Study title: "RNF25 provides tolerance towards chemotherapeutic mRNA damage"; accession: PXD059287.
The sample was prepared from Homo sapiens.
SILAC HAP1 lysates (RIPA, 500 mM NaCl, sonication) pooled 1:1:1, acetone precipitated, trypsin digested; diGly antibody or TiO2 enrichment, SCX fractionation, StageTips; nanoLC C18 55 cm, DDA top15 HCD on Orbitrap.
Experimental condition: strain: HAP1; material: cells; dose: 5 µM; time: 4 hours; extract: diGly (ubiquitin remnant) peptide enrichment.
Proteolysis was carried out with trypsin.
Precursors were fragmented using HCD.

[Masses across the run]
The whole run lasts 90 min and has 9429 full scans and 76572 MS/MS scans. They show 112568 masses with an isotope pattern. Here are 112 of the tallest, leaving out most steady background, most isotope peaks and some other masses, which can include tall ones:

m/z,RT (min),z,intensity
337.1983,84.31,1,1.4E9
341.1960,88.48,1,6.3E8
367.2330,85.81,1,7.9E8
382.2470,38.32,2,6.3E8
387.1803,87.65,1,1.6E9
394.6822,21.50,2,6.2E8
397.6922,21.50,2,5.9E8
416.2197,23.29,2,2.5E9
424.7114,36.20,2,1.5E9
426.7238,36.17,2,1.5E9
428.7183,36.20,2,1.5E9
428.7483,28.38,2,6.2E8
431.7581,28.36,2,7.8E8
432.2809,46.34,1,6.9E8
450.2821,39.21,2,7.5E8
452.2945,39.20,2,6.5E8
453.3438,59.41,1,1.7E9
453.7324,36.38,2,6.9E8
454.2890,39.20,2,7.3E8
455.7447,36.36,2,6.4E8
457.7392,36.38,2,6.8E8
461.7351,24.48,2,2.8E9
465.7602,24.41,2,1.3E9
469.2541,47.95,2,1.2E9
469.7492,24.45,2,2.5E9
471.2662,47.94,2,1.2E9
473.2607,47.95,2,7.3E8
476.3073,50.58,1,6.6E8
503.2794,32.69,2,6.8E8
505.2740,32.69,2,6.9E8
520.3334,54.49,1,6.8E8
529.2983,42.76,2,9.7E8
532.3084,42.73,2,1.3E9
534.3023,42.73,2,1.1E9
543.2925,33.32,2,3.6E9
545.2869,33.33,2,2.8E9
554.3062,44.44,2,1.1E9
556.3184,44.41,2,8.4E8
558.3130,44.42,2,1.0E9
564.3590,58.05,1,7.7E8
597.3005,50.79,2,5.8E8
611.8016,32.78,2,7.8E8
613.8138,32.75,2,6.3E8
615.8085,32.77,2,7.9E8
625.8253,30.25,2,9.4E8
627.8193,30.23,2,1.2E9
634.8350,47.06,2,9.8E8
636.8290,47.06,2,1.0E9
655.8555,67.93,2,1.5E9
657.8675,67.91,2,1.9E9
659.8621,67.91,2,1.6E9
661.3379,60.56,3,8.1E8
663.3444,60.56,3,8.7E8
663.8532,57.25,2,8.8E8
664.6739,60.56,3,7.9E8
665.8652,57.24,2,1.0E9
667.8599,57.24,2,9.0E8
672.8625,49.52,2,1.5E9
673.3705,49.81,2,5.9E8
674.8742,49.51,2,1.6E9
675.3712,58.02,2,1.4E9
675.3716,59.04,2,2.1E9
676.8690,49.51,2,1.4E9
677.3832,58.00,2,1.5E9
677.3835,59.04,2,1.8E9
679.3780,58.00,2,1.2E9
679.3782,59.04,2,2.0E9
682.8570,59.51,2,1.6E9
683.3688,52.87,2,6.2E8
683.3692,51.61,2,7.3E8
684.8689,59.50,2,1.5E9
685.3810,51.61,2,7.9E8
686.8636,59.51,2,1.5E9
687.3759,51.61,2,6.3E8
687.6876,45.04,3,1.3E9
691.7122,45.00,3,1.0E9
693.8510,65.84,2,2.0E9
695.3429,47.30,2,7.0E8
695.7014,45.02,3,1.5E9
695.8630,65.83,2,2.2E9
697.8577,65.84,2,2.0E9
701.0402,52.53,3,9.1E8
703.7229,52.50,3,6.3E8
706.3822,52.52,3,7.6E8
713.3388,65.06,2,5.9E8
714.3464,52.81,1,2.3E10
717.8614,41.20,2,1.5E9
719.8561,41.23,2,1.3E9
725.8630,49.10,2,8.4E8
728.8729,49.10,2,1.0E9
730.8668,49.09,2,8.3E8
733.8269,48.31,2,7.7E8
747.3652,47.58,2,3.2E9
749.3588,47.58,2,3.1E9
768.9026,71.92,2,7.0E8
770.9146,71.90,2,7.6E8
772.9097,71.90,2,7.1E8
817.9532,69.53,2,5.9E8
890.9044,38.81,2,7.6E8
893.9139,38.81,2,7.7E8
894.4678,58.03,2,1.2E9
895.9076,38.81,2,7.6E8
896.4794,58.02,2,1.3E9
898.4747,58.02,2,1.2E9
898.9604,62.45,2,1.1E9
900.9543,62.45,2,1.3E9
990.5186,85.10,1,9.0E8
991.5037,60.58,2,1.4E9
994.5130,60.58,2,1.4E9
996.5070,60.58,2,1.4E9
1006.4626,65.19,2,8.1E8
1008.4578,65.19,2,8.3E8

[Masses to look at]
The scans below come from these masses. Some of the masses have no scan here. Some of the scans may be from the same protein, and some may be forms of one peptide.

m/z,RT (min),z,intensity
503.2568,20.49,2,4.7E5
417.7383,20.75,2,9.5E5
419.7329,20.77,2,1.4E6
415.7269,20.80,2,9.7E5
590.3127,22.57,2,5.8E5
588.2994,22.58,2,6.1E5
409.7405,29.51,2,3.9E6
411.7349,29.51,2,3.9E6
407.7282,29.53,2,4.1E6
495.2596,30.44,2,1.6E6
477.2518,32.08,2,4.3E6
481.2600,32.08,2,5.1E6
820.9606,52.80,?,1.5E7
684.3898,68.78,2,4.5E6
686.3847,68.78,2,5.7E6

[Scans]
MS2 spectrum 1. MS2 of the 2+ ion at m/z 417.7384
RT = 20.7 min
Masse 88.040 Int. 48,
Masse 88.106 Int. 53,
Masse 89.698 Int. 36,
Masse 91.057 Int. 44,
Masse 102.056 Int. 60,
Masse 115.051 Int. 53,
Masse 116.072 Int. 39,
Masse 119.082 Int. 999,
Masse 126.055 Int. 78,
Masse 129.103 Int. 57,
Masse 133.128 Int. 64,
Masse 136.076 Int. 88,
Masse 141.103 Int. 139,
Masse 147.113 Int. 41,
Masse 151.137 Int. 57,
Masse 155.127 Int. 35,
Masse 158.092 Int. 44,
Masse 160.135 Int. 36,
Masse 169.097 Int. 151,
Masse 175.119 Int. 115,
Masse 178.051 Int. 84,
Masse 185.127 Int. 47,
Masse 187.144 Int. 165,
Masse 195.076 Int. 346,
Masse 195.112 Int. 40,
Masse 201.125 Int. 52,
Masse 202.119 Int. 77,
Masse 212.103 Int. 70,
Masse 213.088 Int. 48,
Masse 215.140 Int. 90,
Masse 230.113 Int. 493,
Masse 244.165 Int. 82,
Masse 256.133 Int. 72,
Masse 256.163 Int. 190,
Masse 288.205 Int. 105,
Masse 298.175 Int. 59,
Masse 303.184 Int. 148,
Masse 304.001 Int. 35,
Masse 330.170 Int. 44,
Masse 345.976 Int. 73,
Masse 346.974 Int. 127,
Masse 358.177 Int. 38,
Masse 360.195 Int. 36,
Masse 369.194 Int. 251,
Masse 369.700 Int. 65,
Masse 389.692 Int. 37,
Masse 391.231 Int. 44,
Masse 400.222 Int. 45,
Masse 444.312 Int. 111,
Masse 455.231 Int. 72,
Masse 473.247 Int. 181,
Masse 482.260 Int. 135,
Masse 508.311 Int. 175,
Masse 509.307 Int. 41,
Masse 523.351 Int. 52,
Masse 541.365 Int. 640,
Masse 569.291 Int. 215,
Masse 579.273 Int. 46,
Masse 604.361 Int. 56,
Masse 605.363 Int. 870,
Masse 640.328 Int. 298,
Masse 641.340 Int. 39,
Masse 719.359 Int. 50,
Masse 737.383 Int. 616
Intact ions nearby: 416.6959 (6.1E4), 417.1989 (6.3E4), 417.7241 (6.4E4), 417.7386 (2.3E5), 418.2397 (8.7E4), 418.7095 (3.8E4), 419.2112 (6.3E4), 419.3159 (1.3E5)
Fragment annotation: {"151.137": "y1", "298.175": "y2", "508.311": "y4", "605.363": "y5", "303.184": "y5++", "230.113": "b2", "133.128": "y1-H2O", "444.312": "y4-CH4SO", "541.365": "y5-CH4SO", "212.103": "b2-H2O", "213.088": "b2-NH3", "202.119": "a2", "358.177": "internal PLM[Oxidation]", "455.231": "internal PPLM[Oxidation]"}
Sequences that fit: {"TQPPLM[Oxidation]K[Label:2H(4)]": "98%"}
Protein: Actin-related protein 10 (ACTR10, Q9NZ32)

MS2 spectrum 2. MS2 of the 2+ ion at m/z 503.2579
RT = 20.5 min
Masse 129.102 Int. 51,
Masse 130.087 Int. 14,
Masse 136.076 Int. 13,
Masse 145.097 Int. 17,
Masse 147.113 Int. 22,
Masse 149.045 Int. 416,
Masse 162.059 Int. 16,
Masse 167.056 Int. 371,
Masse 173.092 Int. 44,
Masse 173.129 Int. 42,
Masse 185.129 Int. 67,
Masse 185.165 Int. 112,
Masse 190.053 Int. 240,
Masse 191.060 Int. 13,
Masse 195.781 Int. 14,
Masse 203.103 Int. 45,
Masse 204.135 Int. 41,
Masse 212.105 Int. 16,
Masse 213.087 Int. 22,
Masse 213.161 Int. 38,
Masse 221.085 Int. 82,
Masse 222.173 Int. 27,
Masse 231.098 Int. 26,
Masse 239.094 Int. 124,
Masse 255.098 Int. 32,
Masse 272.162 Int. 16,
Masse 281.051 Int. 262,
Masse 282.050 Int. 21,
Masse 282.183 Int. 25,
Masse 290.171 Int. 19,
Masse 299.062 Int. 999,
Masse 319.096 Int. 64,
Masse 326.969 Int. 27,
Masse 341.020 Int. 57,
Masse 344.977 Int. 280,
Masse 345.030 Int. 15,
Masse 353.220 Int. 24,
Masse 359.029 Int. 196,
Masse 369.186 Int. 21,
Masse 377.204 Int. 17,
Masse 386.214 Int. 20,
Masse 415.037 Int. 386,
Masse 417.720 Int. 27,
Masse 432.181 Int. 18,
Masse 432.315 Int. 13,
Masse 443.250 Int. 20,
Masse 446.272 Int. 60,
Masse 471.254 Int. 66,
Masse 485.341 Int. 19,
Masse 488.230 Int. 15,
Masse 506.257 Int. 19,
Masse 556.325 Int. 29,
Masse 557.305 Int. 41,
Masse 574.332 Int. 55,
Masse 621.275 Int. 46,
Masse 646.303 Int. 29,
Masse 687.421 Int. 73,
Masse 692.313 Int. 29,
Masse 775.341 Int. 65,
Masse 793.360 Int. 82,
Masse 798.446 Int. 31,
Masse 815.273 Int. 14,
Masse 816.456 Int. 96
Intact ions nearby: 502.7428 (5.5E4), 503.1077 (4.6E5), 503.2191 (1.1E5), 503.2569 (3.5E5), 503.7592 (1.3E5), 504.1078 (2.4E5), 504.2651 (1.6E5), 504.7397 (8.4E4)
Fragment annotation: {"147.113": "y1", "204.135": "y2", "446.272": "y3", "574.332": "y4", "687.421": "y5", "816.456": "y6", "190.053": "b1", "319.096": "b2", "432.181": "b3", "129.102": "y1-H2O", "130.087": "y1-NH3", "556.325": "y4-H2O", "557.305": "y4-NH3", "798.446": "y6-H2O", "255.098": "b2-CH4SO", "162.059": "a1", "471.254": "precursor-CH4SO++"}
Sequences that fit: {"[Acetyl]-M[Oxidation]ELQK[GG]GK": "90%"}
Protein: Integrator complex subunit 3 (INTS3, Q68E01)

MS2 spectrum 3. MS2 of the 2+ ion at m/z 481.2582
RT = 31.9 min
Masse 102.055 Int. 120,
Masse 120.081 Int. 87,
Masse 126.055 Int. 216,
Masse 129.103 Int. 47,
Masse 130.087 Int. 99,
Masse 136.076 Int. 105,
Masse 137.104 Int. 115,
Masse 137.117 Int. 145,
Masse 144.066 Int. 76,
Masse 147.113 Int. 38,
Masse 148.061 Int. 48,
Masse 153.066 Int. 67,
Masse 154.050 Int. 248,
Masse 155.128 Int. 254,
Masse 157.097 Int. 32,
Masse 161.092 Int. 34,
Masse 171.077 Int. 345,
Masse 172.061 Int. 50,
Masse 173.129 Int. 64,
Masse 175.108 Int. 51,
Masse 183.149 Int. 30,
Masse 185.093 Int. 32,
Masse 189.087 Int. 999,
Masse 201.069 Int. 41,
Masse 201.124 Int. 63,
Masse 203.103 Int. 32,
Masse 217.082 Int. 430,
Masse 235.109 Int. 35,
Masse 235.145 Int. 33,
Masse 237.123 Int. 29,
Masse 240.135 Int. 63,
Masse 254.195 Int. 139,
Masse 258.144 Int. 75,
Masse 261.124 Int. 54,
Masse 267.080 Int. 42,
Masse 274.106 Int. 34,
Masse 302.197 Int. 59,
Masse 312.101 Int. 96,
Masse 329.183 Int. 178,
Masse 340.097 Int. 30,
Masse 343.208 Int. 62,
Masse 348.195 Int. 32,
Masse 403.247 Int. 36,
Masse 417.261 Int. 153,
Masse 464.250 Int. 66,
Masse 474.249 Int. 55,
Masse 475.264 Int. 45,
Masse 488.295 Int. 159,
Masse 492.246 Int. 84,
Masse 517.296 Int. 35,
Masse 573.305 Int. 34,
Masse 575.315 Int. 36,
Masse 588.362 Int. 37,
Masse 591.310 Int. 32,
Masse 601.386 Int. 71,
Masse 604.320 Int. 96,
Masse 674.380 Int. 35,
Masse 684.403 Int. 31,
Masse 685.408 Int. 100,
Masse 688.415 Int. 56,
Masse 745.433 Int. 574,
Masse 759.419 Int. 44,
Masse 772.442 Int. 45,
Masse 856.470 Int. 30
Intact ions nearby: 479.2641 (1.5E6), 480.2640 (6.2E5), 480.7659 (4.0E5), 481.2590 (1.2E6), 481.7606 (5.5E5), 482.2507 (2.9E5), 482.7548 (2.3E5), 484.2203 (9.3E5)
Fragment annotation: {"155.128": "y1", "254.195": "y2", "417.261": "y3", "488.295": "y4", "601.386": "y5", "688.415": "y6", "745.433": "y7", "217.082": "b2", "274.106": "b3", "137.117": "y1-H2O", "856.470": "y8-H2O", "189.087": "a2", "173.129": "internal SL-CO", "201.124": "internal SL", "235.109": "internal AY", "240.135": "internal GSL-H2O", "258.144": "internal GSL", "329.183": "internal GSLA", "348.195": "internal LAY", "102.055": "imm E", "136.076": "imm Y"}
Sequences that fit: {"SEGSLAYVK[Label:13C(6)15N(2)]": "99%"}
Protein: Exocyst complex component 2 (EXOC2, Q96KP1)

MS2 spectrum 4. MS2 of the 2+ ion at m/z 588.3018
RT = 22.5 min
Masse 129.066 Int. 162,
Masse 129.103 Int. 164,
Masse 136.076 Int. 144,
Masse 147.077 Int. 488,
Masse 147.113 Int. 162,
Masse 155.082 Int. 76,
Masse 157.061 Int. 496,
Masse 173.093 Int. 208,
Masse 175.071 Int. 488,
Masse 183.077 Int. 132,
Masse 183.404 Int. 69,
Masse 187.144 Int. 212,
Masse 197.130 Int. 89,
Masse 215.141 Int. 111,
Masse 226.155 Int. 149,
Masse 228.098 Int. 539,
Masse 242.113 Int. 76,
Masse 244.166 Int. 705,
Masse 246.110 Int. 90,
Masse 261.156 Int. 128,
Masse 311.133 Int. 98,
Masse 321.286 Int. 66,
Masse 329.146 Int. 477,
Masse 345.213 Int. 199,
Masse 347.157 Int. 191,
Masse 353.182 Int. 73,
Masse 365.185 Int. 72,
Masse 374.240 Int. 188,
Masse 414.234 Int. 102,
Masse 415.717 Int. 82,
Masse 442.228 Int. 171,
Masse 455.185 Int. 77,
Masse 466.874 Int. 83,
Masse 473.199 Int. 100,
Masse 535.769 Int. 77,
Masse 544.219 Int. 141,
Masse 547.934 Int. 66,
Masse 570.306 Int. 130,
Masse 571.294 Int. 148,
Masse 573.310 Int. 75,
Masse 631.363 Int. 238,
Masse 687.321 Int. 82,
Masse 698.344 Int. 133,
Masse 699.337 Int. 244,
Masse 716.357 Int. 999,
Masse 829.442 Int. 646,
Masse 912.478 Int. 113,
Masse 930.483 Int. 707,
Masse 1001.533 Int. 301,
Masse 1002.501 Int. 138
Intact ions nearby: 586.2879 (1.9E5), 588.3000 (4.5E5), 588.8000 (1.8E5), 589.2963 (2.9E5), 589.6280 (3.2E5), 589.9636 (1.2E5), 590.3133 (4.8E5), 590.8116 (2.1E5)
Fragment annotation: {"147.113": "y1", "244.166": "y2", "345.213": "y3", "716.357": "y6", "829.442": "y7", "930.483": "y8", "1001.533": "y9", "175.071": "b2", "246.110": "b3", "347.157": "b4", "129.103": "y1-H2O", "226.155": "y2-H2O", "698.344": "y6-H2O", "699.337": "y6-NH3", "912.478": "y8-H2O", "157.061": "b2-H2O", "228.098": "b3-H2O", "329.146": "b4-H2O", "442.228": "b5-H2O", "147.077": "a2", "155.082": "internal AT-H2O", "173.093": "internal AT", "187.144": "internal TI-CO", "197.130": "internal TI-H2O", "215.141": "internal TI", "414.234": "internal ATIQ", "473.199": "internal QNET"}
Sequences that fit: {"SSATIQNETPK": "99%"}
Protein: Protein FAM76B (FAM76B, Q5HYJ3)

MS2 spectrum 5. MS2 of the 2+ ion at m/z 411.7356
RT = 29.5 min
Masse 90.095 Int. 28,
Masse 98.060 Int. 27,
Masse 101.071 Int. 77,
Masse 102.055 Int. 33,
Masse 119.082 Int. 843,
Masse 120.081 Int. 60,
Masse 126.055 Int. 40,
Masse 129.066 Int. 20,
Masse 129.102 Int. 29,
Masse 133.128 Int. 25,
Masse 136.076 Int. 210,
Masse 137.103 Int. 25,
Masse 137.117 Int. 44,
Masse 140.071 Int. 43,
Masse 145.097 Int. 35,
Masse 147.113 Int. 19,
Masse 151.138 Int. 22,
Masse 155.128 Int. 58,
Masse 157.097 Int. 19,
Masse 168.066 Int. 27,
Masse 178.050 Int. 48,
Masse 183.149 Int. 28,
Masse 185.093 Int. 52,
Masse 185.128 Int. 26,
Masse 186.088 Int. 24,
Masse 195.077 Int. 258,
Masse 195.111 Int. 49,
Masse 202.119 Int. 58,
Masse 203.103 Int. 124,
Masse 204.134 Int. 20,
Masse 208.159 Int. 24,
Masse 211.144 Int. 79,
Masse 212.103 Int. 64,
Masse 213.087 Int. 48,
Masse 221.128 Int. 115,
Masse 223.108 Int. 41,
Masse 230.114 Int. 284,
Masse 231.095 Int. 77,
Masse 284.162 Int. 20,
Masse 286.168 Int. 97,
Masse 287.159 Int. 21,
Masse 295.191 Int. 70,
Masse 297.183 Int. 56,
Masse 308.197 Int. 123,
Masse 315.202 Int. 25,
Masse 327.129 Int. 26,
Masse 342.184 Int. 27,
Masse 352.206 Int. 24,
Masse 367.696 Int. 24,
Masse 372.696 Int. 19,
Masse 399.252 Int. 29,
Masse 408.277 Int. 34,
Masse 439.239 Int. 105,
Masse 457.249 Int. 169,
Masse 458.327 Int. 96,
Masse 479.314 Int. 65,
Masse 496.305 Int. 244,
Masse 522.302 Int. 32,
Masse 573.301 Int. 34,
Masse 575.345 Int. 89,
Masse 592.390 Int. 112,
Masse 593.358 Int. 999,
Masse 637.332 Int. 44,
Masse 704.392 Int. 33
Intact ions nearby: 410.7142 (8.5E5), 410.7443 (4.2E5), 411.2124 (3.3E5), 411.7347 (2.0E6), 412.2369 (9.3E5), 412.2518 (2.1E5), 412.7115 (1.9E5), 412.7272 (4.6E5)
Relative to scan 1, this peptide measures about 12.01 Da lighter. Recurring here: scan 1's b2. Shifted by that mass, divided by the ion's charge: that scan's y2 to 286.168, y4 to 496.305, y5 to 593.358, y5++ to 297.183.
Fragment annotation: {"155.128": "y1", "286.168": "y2", "399.252": "y3", "496.305": "y4", "593.358": "y5", "297.183": "y5++", "230.114": "b2", "137.117": "y1-H2O", "704.392": "y6-NH3", "212.103": "b2-H2O", "213.087": "b2-NH3", "202.119": "a2", "308.197": "internal PPL", "342.184": "internal PLM", "439.239": "internal PPLM", "101.071": "imm Q"}
Sequences that fit: {"TQPPLMK[Label:13C(6)15N(2)]": "99%"}
Protein: Actin-related protein 10 (ACTR10, Q9NZ32)

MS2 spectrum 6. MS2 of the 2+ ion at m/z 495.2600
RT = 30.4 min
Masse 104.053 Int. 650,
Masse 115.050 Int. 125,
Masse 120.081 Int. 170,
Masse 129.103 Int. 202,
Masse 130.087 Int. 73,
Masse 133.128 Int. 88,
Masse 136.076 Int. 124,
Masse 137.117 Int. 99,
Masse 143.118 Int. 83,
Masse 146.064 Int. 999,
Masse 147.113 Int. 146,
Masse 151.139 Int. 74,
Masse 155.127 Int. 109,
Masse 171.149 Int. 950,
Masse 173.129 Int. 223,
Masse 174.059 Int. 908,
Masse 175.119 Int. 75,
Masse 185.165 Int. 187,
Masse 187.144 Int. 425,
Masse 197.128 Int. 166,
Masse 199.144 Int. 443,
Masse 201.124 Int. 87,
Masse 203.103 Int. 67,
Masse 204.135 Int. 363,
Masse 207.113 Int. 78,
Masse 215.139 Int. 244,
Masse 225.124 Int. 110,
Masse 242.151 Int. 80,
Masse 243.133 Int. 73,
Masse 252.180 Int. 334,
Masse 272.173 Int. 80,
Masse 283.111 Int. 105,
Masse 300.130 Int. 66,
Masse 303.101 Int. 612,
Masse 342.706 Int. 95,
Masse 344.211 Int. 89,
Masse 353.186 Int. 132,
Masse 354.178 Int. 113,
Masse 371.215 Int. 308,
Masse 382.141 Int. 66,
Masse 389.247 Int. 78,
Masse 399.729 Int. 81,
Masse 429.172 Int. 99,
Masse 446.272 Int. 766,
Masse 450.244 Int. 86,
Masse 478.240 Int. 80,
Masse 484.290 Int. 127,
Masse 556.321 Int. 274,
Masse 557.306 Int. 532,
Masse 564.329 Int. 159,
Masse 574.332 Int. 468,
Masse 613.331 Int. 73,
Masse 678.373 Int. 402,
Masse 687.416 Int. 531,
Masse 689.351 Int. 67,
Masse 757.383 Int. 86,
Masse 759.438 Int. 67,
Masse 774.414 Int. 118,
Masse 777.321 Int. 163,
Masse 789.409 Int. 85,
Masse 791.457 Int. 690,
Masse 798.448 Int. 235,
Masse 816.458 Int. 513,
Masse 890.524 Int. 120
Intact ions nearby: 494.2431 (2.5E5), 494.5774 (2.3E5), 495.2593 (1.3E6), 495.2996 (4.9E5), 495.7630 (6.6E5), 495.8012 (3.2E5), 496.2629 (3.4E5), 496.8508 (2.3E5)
Relative to scan 2, this peptide measures about 16.00 Da lighter. Recurring here: that scan's y1, y2, y3, y4, y5 and y6. Moved by the same mass: that scan's b1 to 174.059, b2 to 303.101.
Fragment annotation: {"147.113": "y1", "204.135": "y2", "446.272": "y3", "574.332": "y4", "687.416": "y5", "344.211": "y5++", "816.458": "y6", "174.059": "b1", "303.101": "b2", "129.103": "y1-H2O", "130.087": "y1-NH3", "556.321": "y4-H2O", "557.306": "y4-NH3", "798.448": "y6-H2O", "399.729": "y6-H2O++", "146.064": "a1", "215.139": "internal EL-CO", "225.124": "internal EL-H2O", "242.151": "internal LQ", "243.133": "internal EL", "484.290": "internal LQK[GG]", "613.331": "internal ELQK[GG]", "104.053": "imm M"}
Sequences that fit: {"[Acetyl]-MELQK[GG]GK": "99%"}
Protein: Integrator complex subunit 3 (INTS3, Q68E01)

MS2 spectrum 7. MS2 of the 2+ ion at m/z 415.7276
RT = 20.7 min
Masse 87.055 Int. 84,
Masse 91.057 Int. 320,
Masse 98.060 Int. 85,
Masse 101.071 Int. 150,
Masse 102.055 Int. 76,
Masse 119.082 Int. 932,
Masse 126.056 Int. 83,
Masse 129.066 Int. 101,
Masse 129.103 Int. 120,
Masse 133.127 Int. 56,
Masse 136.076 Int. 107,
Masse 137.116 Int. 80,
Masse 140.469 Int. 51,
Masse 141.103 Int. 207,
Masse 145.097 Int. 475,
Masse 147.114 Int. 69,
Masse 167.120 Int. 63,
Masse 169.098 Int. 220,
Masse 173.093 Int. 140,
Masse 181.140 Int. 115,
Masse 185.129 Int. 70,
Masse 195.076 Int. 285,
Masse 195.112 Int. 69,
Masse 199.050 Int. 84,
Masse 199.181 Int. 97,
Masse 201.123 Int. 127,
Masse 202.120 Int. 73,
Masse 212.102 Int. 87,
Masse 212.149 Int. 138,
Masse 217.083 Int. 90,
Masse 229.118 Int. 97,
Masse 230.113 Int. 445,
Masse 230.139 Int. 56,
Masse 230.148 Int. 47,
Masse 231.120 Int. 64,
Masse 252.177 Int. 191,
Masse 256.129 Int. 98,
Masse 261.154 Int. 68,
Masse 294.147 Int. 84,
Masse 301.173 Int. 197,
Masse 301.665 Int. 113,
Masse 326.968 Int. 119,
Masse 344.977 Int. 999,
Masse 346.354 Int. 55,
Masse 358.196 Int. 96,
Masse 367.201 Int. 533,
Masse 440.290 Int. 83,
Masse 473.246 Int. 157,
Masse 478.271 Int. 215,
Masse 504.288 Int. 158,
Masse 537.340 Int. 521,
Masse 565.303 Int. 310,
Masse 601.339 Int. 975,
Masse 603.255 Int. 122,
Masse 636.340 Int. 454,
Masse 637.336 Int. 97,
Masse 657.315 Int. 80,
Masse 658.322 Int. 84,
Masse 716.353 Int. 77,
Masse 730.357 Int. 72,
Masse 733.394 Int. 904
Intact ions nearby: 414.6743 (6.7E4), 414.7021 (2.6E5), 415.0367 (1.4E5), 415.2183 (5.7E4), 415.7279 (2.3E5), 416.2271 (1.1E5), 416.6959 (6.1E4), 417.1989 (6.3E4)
Relative to scan 1, this peptide measures about 4.02 Da lighter. The peaks in common include scan 1's b2. Shifted by that mass, divided by the ion's charge: that scan's y1 to 147.114, y2 to 294.147, y4 to 504.288, y5 to 601.339, y5++ to 301.173.
Fragment annotation: {"147.114": "y1", "294.147": "y2", "504.288": "y4", "601.339": "y5", "301.173": "y5++", "230.113": "b2", "129.103": "y1-H2O", "230.148": "y2-CH4SO", "440.290": "y4-CH4SO", "537.340": "y5-CH4SO", "212.102": "b2-H2O", "202.120": "a2", "101.071": "imm Q", "231.120": "b2 isotope"}
Sequences that fit: {"TQPPLM[Oxidation]K": "95%"}
Protein: Actin-related protein 10 (ACTR10, Q9NZ32)

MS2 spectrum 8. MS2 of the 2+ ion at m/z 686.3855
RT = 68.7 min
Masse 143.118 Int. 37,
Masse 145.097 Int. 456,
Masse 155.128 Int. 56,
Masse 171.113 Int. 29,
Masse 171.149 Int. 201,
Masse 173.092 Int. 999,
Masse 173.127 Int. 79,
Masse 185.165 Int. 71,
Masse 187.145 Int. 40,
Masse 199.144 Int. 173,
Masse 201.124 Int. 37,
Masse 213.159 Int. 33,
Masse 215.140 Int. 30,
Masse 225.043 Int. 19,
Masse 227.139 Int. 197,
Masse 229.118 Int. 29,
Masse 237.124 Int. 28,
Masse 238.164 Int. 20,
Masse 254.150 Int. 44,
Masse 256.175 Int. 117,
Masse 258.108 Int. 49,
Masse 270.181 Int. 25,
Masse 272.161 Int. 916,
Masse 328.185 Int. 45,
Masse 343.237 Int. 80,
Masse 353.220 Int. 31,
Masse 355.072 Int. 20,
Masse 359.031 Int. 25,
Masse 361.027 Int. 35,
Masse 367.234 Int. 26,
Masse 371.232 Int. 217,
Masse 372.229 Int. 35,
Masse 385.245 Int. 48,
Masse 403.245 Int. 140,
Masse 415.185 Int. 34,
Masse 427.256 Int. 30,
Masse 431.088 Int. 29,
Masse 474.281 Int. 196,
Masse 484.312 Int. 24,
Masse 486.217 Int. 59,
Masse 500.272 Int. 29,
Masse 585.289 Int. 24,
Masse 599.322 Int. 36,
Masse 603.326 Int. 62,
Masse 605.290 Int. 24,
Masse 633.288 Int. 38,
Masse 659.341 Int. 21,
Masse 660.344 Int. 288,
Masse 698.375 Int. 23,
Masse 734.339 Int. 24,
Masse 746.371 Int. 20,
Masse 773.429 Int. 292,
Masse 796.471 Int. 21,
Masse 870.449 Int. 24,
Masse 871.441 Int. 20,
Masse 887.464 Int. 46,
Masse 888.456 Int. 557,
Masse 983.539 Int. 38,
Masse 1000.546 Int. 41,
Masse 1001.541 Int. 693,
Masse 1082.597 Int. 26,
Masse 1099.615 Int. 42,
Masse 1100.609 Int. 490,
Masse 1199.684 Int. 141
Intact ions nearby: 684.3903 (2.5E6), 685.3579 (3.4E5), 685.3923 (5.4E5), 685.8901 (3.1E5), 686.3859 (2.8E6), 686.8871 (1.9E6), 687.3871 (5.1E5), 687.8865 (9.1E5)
Fragment annotation: {"155.128": "y1", "256.175": "y2", "403.245": "y3", "474.281": "y4", "603.326": "y5", "660.344": "y6", "773.429": "y7", "888.456": "y8", "1001.541": "y9", "1100.609": "y10", "1199.684": "y11", "173.092": "b2", "272.161": "b3", "371.232": "b4", "484.312": "b5", "238.164": "y2-H2O", "870.449": "y8-H2O", "983.539": "y9-H2O", "1082.597": "y10-H2O", "254.150": "b3-H2O", "353.220": "b4-H2O", "145.097": "a2", "343.237": "a4", "143.118": "internal AV-CO", "171.113": "internal AV", "171.149": "internal VV-CO", "185.165": "internal VI-CO", "199.144": "internal VV", "201.124": "internal ID-CO", "213.159": "internal VI", "229.118": "internal ID", "258.108": "internal GEA", "270.181": "internal AVV", "328.185": "internal VID", "415.185": "internal DLGE", "427.256": "internal VVID"}
Sequences that fit: {"TAVVIDLGEAFTK[Label:13C(6)15N(2)]": "99%"}
Protein: Actin-related protein 10 (ACTR10, Q9NZ32)

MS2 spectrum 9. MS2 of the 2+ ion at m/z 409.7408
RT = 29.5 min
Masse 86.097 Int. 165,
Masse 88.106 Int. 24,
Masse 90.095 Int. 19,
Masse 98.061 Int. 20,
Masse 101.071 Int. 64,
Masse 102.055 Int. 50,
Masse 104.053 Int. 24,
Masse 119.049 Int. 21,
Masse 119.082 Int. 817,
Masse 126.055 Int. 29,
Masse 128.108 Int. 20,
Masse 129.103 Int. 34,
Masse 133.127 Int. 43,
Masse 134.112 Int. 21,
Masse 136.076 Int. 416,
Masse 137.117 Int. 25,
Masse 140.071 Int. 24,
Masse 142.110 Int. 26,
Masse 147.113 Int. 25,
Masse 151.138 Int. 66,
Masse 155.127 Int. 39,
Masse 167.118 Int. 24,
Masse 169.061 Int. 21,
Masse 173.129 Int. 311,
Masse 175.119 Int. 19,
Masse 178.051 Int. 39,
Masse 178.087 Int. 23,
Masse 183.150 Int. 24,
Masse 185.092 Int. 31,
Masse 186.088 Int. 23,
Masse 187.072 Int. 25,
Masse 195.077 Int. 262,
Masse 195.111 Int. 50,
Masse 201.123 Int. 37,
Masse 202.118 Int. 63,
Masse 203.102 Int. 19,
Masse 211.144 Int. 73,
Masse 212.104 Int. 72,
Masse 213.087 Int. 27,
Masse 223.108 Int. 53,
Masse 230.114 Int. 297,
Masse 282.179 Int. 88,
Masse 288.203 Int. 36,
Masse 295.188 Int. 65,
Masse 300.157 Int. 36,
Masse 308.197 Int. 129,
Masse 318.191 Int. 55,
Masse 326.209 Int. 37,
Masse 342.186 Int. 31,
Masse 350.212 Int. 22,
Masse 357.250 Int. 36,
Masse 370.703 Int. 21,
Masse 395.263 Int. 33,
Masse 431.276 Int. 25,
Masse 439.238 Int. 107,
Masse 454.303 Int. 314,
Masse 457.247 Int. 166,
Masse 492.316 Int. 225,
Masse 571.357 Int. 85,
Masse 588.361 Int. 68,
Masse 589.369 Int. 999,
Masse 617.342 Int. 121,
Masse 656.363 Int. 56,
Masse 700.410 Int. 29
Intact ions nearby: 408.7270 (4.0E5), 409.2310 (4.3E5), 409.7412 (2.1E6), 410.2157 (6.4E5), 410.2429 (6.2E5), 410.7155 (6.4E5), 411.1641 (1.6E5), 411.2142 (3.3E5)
Against scan 1, the neutral mass is about 16.00 Da lighter. Shared peaks include that scan's b2 and y1. Moved by the same mass, divided by the ion's charge: that scan's y2 to 282.179, y4 to 492.316, y5 to 589.369, y5++ to 295.188.
Fragment annotation: {"151.138": "y1", "282.179": "y2", "395.263": "y3", "492.316": "y4", "589.369": "y5", "295.188": "y5++", "230.114": "b2", "133.127": "y1-H2O", "134.112": "y1-NH3", "212.104": "b2-H2O", "213.087": "b2-NH3", "202.118": "a2", "308.197": "internal PPL", "342.186": "internal PLM", "439.238": "internal PPLM", "86.097": "imm L/I", "101.071": "imm Q", "104.053": "imm M"}
Sequences that fit: {"TQPPLMK[Label:2H(4)]": "99%"}
Protein: Actin-related protein 10 (ACTR10, Q9NZ32)

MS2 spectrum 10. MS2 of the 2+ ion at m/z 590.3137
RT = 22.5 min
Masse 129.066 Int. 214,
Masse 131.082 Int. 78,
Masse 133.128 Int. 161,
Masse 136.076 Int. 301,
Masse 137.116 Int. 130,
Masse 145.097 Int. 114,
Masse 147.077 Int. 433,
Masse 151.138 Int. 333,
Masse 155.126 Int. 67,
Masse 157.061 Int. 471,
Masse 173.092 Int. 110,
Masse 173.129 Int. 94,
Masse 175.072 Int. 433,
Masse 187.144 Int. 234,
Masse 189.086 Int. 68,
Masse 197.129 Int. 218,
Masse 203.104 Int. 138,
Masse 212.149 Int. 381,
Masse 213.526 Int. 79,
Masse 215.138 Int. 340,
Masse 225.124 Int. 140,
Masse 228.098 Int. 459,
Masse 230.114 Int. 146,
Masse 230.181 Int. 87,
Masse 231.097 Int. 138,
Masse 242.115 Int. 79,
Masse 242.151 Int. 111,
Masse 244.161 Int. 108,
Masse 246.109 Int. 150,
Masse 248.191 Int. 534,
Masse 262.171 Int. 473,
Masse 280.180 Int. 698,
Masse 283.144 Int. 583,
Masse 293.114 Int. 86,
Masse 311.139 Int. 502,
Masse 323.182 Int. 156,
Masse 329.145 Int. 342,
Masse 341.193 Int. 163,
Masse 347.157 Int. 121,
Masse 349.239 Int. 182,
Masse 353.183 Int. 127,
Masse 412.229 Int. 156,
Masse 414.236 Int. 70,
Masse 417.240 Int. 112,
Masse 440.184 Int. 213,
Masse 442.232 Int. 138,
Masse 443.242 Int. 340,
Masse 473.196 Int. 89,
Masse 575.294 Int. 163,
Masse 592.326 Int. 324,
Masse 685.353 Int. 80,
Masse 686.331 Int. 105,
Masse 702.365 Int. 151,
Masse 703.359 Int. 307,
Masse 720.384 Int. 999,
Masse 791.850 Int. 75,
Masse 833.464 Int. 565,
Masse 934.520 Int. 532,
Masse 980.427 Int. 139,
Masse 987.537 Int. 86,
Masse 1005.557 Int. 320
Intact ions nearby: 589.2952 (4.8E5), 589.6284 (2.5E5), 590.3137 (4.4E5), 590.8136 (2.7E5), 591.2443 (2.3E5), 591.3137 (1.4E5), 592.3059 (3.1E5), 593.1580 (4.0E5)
Relative to scan 4, this peptide measures about 4.02 Da heavier. The peaks in common include scan 4's b2, b3 and b4. Shifted by that mass: that scan's y1 to 151.138, y2 to 248.191, y3 to 349.239, y6 to 720.384, y7 to 833.464.
Fragment annotation: {"151.138": "y1", "248.191": "y2", "349.239": "y3", "592.326": "y5", "720.384": "y6", "833.464": "y7", "417.240": "y7++", "934.520": "y8", "1005.557": "y9", "175.072": "b2", "246.109": "b3", "347.157": "b4", "133.128": "y1-H2O", "230.181": "y2-H2O", "575.294": "y5-NH3", "703.359": "y6-NH3", "987.537": "y9-H2O", "157.061": "b2-H2O", "228.098": "b3-H2O", "329.145": "b4-H2O", "442.232": "b5-H2O", "147.077": "a2", "145.097": "internal AT-CO", "173.092": "internal AT", "187.144": "internal TI-CO", "197.129": "internal TI-H2O", "203.104": "internal ET-CO", "215.138": "internal TI", "231.097": "internal ET", "242.151": "internal IQ", "414.236": "internal ATIQ"}
Sequences that fit: {"SSATIQNETPK[Label:2H(4)]": "99%"}
Protein: Protein FAM76B (FAM76B, Q5HYJ3)

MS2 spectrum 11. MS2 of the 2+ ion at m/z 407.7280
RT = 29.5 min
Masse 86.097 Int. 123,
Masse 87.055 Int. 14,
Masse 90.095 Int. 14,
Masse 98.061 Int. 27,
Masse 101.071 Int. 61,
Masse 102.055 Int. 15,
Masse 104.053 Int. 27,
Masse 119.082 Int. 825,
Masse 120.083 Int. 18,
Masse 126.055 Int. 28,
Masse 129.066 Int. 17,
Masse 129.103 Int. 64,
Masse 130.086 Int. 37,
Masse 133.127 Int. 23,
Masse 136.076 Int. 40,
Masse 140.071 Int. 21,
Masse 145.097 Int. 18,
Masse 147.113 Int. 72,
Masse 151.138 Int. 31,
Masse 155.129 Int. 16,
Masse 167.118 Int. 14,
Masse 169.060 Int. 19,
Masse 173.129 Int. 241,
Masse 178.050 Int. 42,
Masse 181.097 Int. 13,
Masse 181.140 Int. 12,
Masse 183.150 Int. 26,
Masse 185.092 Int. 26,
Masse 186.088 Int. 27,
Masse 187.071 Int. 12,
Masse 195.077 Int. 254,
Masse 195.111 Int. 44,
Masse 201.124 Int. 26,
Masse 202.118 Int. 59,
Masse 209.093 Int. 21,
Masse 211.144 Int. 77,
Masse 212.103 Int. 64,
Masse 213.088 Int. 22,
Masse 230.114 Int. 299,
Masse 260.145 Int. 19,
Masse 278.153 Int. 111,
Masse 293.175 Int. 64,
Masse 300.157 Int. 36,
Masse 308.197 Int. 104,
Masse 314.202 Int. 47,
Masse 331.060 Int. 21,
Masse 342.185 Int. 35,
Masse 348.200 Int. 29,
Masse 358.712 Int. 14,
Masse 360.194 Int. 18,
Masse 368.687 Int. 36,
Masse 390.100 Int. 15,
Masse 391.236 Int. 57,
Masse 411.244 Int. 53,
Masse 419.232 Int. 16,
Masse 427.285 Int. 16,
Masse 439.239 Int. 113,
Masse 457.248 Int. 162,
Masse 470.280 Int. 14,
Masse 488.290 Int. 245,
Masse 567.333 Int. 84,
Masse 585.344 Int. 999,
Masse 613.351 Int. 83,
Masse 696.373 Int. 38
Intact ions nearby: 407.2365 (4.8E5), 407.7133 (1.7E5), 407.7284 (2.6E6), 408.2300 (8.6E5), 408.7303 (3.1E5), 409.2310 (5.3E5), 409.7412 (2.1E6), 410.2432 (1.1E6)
Compared with scan 9, the neutral mass is about 4.03 Da lighter. The peaks in common include that scan's b2. Shifted by that mass: that scan's y1 to 147.113, y2 to 278.153, y3 to 391.236, y4 to 488.290, y5 to 585.344.
Fragment annotation: {"147.113": "y1", "278.153": "y2", "391.236": "y3", "488.290": "y4", "585.344": "y5", "293.175": "y5++", "230.114": "b2", "129.103": "y1-H2O", "130.086": "y1-NH3", "260.145": "y2-H2O", "470.280": "y4-H2O", "696.373": "y6-NH3", "212.103": "b2-H2O", "213.088": "b2-NH3", "202.118": "a2", "167.118": "internal PP-CO", "183.150": "internal PL-CO", "195.111": "internal PP", "211.144": "internal PL", "308.197": "internal PPL", "342.185": "internal PLM", "439.239": "internal PPLM", "86.097": "imm L/I", "101.071": "imm Q", "104.053": "imm M"}
Sequences that fit: {"TQPPLMK": "99%"}
Protein: Actin-related protein 10 (ACTR10, Q9NZ32)

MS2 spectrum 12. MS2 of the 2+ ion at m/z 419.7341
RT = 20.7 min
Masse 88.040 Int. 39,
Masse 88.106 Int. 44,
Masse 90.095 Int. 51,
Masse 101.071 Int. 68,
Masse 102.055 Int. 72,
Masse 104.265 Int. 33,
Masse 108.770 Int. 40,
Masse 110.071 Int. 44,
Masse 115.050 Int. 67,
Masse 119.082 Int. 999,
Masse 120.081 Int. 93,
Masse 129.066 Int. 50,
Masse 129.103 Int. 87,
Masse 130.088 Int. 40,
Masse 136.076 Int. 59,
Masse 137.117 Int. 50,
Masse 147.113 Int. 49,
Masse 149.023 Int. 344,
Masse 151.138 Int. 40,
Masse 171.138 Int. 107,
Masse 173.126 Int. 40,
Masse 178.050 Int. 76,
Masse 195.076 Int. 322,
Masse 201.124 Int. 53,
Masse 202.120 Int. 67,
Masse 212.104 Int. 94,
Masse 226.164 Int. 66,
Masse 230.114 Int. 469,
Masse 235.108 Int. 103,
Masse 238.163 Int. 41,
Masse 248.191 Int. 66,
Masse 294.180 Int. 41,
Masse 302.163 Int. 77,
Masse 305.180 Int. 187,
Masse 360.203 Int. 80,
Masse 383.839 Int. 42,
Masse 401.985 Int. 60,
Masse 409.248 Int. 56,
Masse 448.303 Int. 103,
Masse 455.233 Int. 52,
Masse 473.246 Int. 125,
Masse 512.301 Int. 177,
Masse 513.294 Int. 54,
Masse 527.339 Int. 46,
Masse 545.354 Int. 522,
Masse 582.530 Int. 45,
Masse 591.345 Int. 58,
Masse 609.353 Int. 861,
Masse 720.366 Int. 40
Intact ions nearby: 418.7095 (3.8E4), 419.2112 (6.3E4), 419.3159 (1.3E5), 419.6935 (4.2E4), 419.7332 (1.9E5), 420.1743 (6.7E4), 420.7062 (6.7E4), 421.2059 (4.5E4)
Compared with scan 7, this peptide measures about 8.01 Da heavier. The peaks in common include scan 7's b2. Moved by the same mass, divided by the ion's charge: that scan's y2 to 302.163, y4 to 512.301, y5 to 609.353, y5++ to 305.180.
Fragment annotation: {"302.163": "y2", "512.301": "y4", "609.353": "y5", "305.180": "y5++", "230.114": "b2", "137.117": "y1-H2O", "238.163": "y2-CH4SO", "448.303": "y4-CH4SO", "545.354": "y5-CH4SO", "212.104": "b2-H2O", "202.120": "a2", "455.233": "internal PPLM[Oxidation]", "101.071": "imm Q"}
Sequences that fit: {"TQPPLM[Oxidation]K[Label:13C(6)15N(2)]": "95%"}
Protein: Actin-related protein 10 (ACTR10, Q9NZ32)

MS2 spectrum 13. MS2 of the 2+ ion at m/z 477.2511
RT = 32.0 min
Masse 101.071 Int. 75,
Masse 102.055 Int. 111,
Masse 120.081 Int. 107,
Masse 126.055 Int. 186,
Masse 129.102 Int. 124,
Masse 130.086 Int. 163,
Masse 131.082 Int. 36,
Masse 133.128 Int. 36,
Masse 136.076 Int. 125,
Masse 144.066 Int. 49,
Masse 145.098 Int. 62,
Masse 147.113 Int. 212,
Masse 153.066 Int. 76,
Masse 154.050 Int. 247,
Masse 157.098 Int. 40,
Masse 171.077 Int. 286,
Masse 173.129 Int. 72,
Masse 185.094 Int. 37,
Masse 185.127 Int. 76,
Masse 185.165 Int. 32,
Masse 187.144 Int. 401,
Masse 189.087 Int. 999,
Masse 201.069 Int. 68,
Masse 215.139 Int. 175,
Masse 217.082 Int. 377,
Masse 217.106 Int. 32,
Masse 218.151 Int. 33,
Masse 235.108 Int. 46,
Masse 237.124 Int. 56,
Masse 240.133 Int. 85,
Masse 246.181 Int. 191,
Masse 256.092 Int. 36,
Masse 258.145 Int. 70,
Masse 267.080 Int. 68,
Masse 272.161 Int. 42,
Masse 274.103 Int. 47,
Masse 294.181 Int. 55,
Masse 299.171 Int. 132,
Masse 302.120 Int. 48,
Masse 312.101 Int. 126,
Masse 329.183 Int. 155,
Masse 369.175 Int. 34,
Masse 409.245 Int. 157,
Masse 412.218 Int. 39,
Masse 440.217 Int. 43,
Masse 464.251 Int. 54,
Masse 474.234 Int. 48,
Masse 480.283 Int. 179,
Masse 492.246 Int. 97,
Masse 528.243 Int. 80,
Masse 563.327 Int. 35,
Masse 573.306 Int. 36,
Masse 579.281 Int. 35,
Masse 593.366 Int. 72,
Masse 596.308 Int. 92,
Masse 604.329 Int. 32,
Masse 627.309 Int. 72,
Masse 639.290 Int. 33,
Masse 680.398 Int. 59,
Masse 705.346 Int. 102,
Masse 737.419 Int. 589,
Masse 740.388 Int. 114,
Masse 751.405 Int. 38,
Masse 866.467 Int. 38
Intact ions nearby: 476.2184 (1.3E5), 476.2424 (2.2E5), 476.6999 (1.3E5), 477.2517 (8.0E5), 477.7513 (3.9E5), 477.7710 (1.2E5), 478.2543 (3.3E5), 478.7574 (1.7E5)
Relative to scan 3, this peptide measures about 8.01 Da lighter. The peaks in common include that scan's b2 and b3. Shifted by that mass: that scan's y1 to 147.113, y2 to 246.181, y3 to 409.245, y4 to 480.283, y5 to 593.366.
Fragment annotation: {"147.113": "y1", "246.181": "y2", "409.245": "y3", "480.283": "y4", "593.366": "y5", "680.398": "y6", "737.419": "y7", "866.467": "y8", "217.082": "b2", "274.103": "b3", "129.102": "y1-H2O", "130.086": "y1-NH3", "256.092": "b3-H2O", "189.087": "a2", "185.127": "internal LA", "235.108": "internal AY", "240.133": "internal GSL-H2O", "258.145": "internal GSL", "272.161": "internal SLA", "329.183": "internal GSLA", "102.055": "imm E", "136.076": "imm Y"}
Sequences that fit: {"SEGSLAYVK": "99%"}
Protein: Exocyst complex component 2 (EXOC2, Q96KP1)

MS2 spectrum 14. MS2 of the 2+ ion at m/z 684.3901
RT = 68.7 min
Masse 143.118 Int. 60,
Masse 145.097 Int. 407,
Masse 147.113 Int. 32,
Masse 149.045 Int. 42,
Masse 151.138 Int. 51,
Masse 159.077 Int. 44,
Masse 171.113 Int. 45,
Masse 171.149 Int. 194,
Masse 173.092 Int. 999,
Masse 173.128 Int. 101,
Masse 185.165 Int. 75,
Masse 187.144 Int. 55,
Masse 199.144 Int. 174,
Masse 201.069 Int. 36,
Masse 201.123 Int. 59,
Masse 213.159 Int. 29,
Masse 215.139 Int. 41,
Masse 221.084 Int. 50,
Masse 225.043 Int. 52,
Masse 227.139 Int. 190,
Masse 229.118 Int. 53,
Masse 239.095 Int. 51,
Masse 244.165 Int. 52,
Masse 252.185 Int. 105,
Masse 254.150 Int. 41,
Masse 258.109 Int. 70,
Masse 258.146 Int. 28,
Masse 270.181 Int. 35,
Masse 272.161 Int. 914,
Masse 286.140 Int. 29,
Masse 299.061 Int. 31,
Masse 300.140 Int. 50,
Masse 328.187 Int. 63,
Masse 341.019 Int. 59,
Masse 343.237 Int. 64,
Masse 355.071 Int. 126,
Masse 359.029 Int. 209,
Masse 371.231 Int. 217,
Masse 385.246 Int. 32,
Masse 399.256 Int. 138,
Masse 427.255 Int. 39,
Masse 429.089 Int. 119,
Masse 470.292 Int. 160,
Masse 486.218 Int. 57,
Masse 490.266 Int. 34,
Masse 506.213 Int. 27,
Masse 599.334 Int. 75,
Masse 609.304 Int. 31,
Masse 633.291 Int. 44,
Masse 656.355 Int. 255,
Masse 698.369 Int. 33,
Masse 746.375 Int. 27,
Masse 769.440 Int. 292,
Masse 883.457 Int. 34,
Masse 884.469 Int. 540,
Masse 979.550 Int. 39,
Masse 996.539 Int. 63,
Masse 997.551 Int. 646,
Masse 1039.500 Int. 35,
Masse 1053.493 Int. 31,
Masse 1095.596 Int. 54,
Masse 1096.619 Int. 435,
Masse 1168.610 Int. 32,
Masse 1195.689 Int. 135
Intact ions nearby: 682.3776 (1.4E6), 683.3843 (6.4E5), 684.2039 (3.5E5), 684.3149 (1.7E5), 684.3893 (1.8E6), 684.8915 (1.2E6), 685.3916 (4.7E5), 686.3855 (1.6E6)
Relative to scan 8, this peptide measures about 3.99 Da lighter. Recurring here: scan 8's b2, b3 and b4. Moved by the same mass: that scan's y1 to 151.138, y2 to 252.185, y3 to 399.256, y4 to 470.292, y6 to 656.355.
Fragment annotation: {"151.138": "y1", "252.185": "y2", "399.256": "y3", "470.292": "y4", "656.355": "y6", "884.469": "y8", "997.551": "y9", "1096.619": "y10", "1195.689": "y11", "173.092": "b2", "272.161": "b3", "371.231": "b4", "769.440": "b8", "254.150": "b3-H2O", "145.097": "a2", "244.165": "a3", "343.237": "a4", "143.118": "internal AV-CO", "171.113": "internal AV", "171.149": "internal VV-CO", "185.165": "internal VI-CO", "199.144": "internal VV", "201.123": "internal ID-CO", "213.159": "internal VI", "229.118": "internal ID", "258.109": "internal GEA", "270.181": "internal AVV", "286.140": "internal DLG", "328.187": "internal VID", "427.255": "internal VVID"}
Sequences that fit: {"TAVVIDLGEAFTK[Label:2H(4)]": "99%"}
Protein: Actin-related protein 10 (ACTR10, Q9NZ32)

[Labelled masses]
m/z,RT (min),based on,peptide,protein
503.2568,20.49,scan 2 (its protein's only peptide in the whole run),[Acetyl]-M[Oxidation]ELQK[GG]GK,INTS3 (rests on one peptide)
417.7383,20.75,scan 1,TQPPLM[Oxidation]K[Label:2H(4)],ACTR10
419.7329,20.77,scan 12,TQPPLM[Oxidation]K[Label:13C(6)15N(2)],ACTR10
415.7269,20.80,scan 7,TQPPLM[Oxidation]K,ACTR10
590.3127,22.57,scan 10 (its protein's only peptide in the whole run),SSATIQNETPK[Label:2H(4)],FAM76B (rests on one peptide)
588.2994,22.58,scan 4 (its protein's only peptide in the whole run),SSATIQNETPK,FAM76B (rests on one peptide)
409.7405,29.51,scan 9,TQPPLMK[Label:2H(4)],ACTR10
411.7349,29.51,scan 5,TQPPLMK[Label:13C(6)15N(2)],ACTR10
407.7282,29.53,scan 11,TQPPLMK,ACTR10
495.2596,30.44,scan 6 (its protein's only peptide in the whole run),[Acetyl]-MELQK[GG]GK,INTS3 (rests on one peptide)
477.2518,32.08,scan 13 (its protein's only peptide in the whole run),SEGSLAYVK,EXOC2 (rests on one peptide)
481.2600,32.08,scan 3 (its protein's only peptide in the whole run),SEGSLAYVK[Label:13C(6)15N(2)],EXOC2 (rests on one peptide)
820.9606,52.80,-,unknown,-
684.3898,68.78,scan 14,TAVVIDLGEAFTK[Label:2H(4)],ACTR10
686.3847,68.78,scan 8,TAVVIDLGEAFTK[Label:13C(6)15N(2)],ACTR10

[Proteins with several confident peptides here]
- Scans 1, 5, 7, 8, 9, 11, 12 and 14: 2 peptides of Actin-related protein 10 (ACTR10, Q9NZ32). These scans cover residues 14-26 and 404-410 of its 417 residues.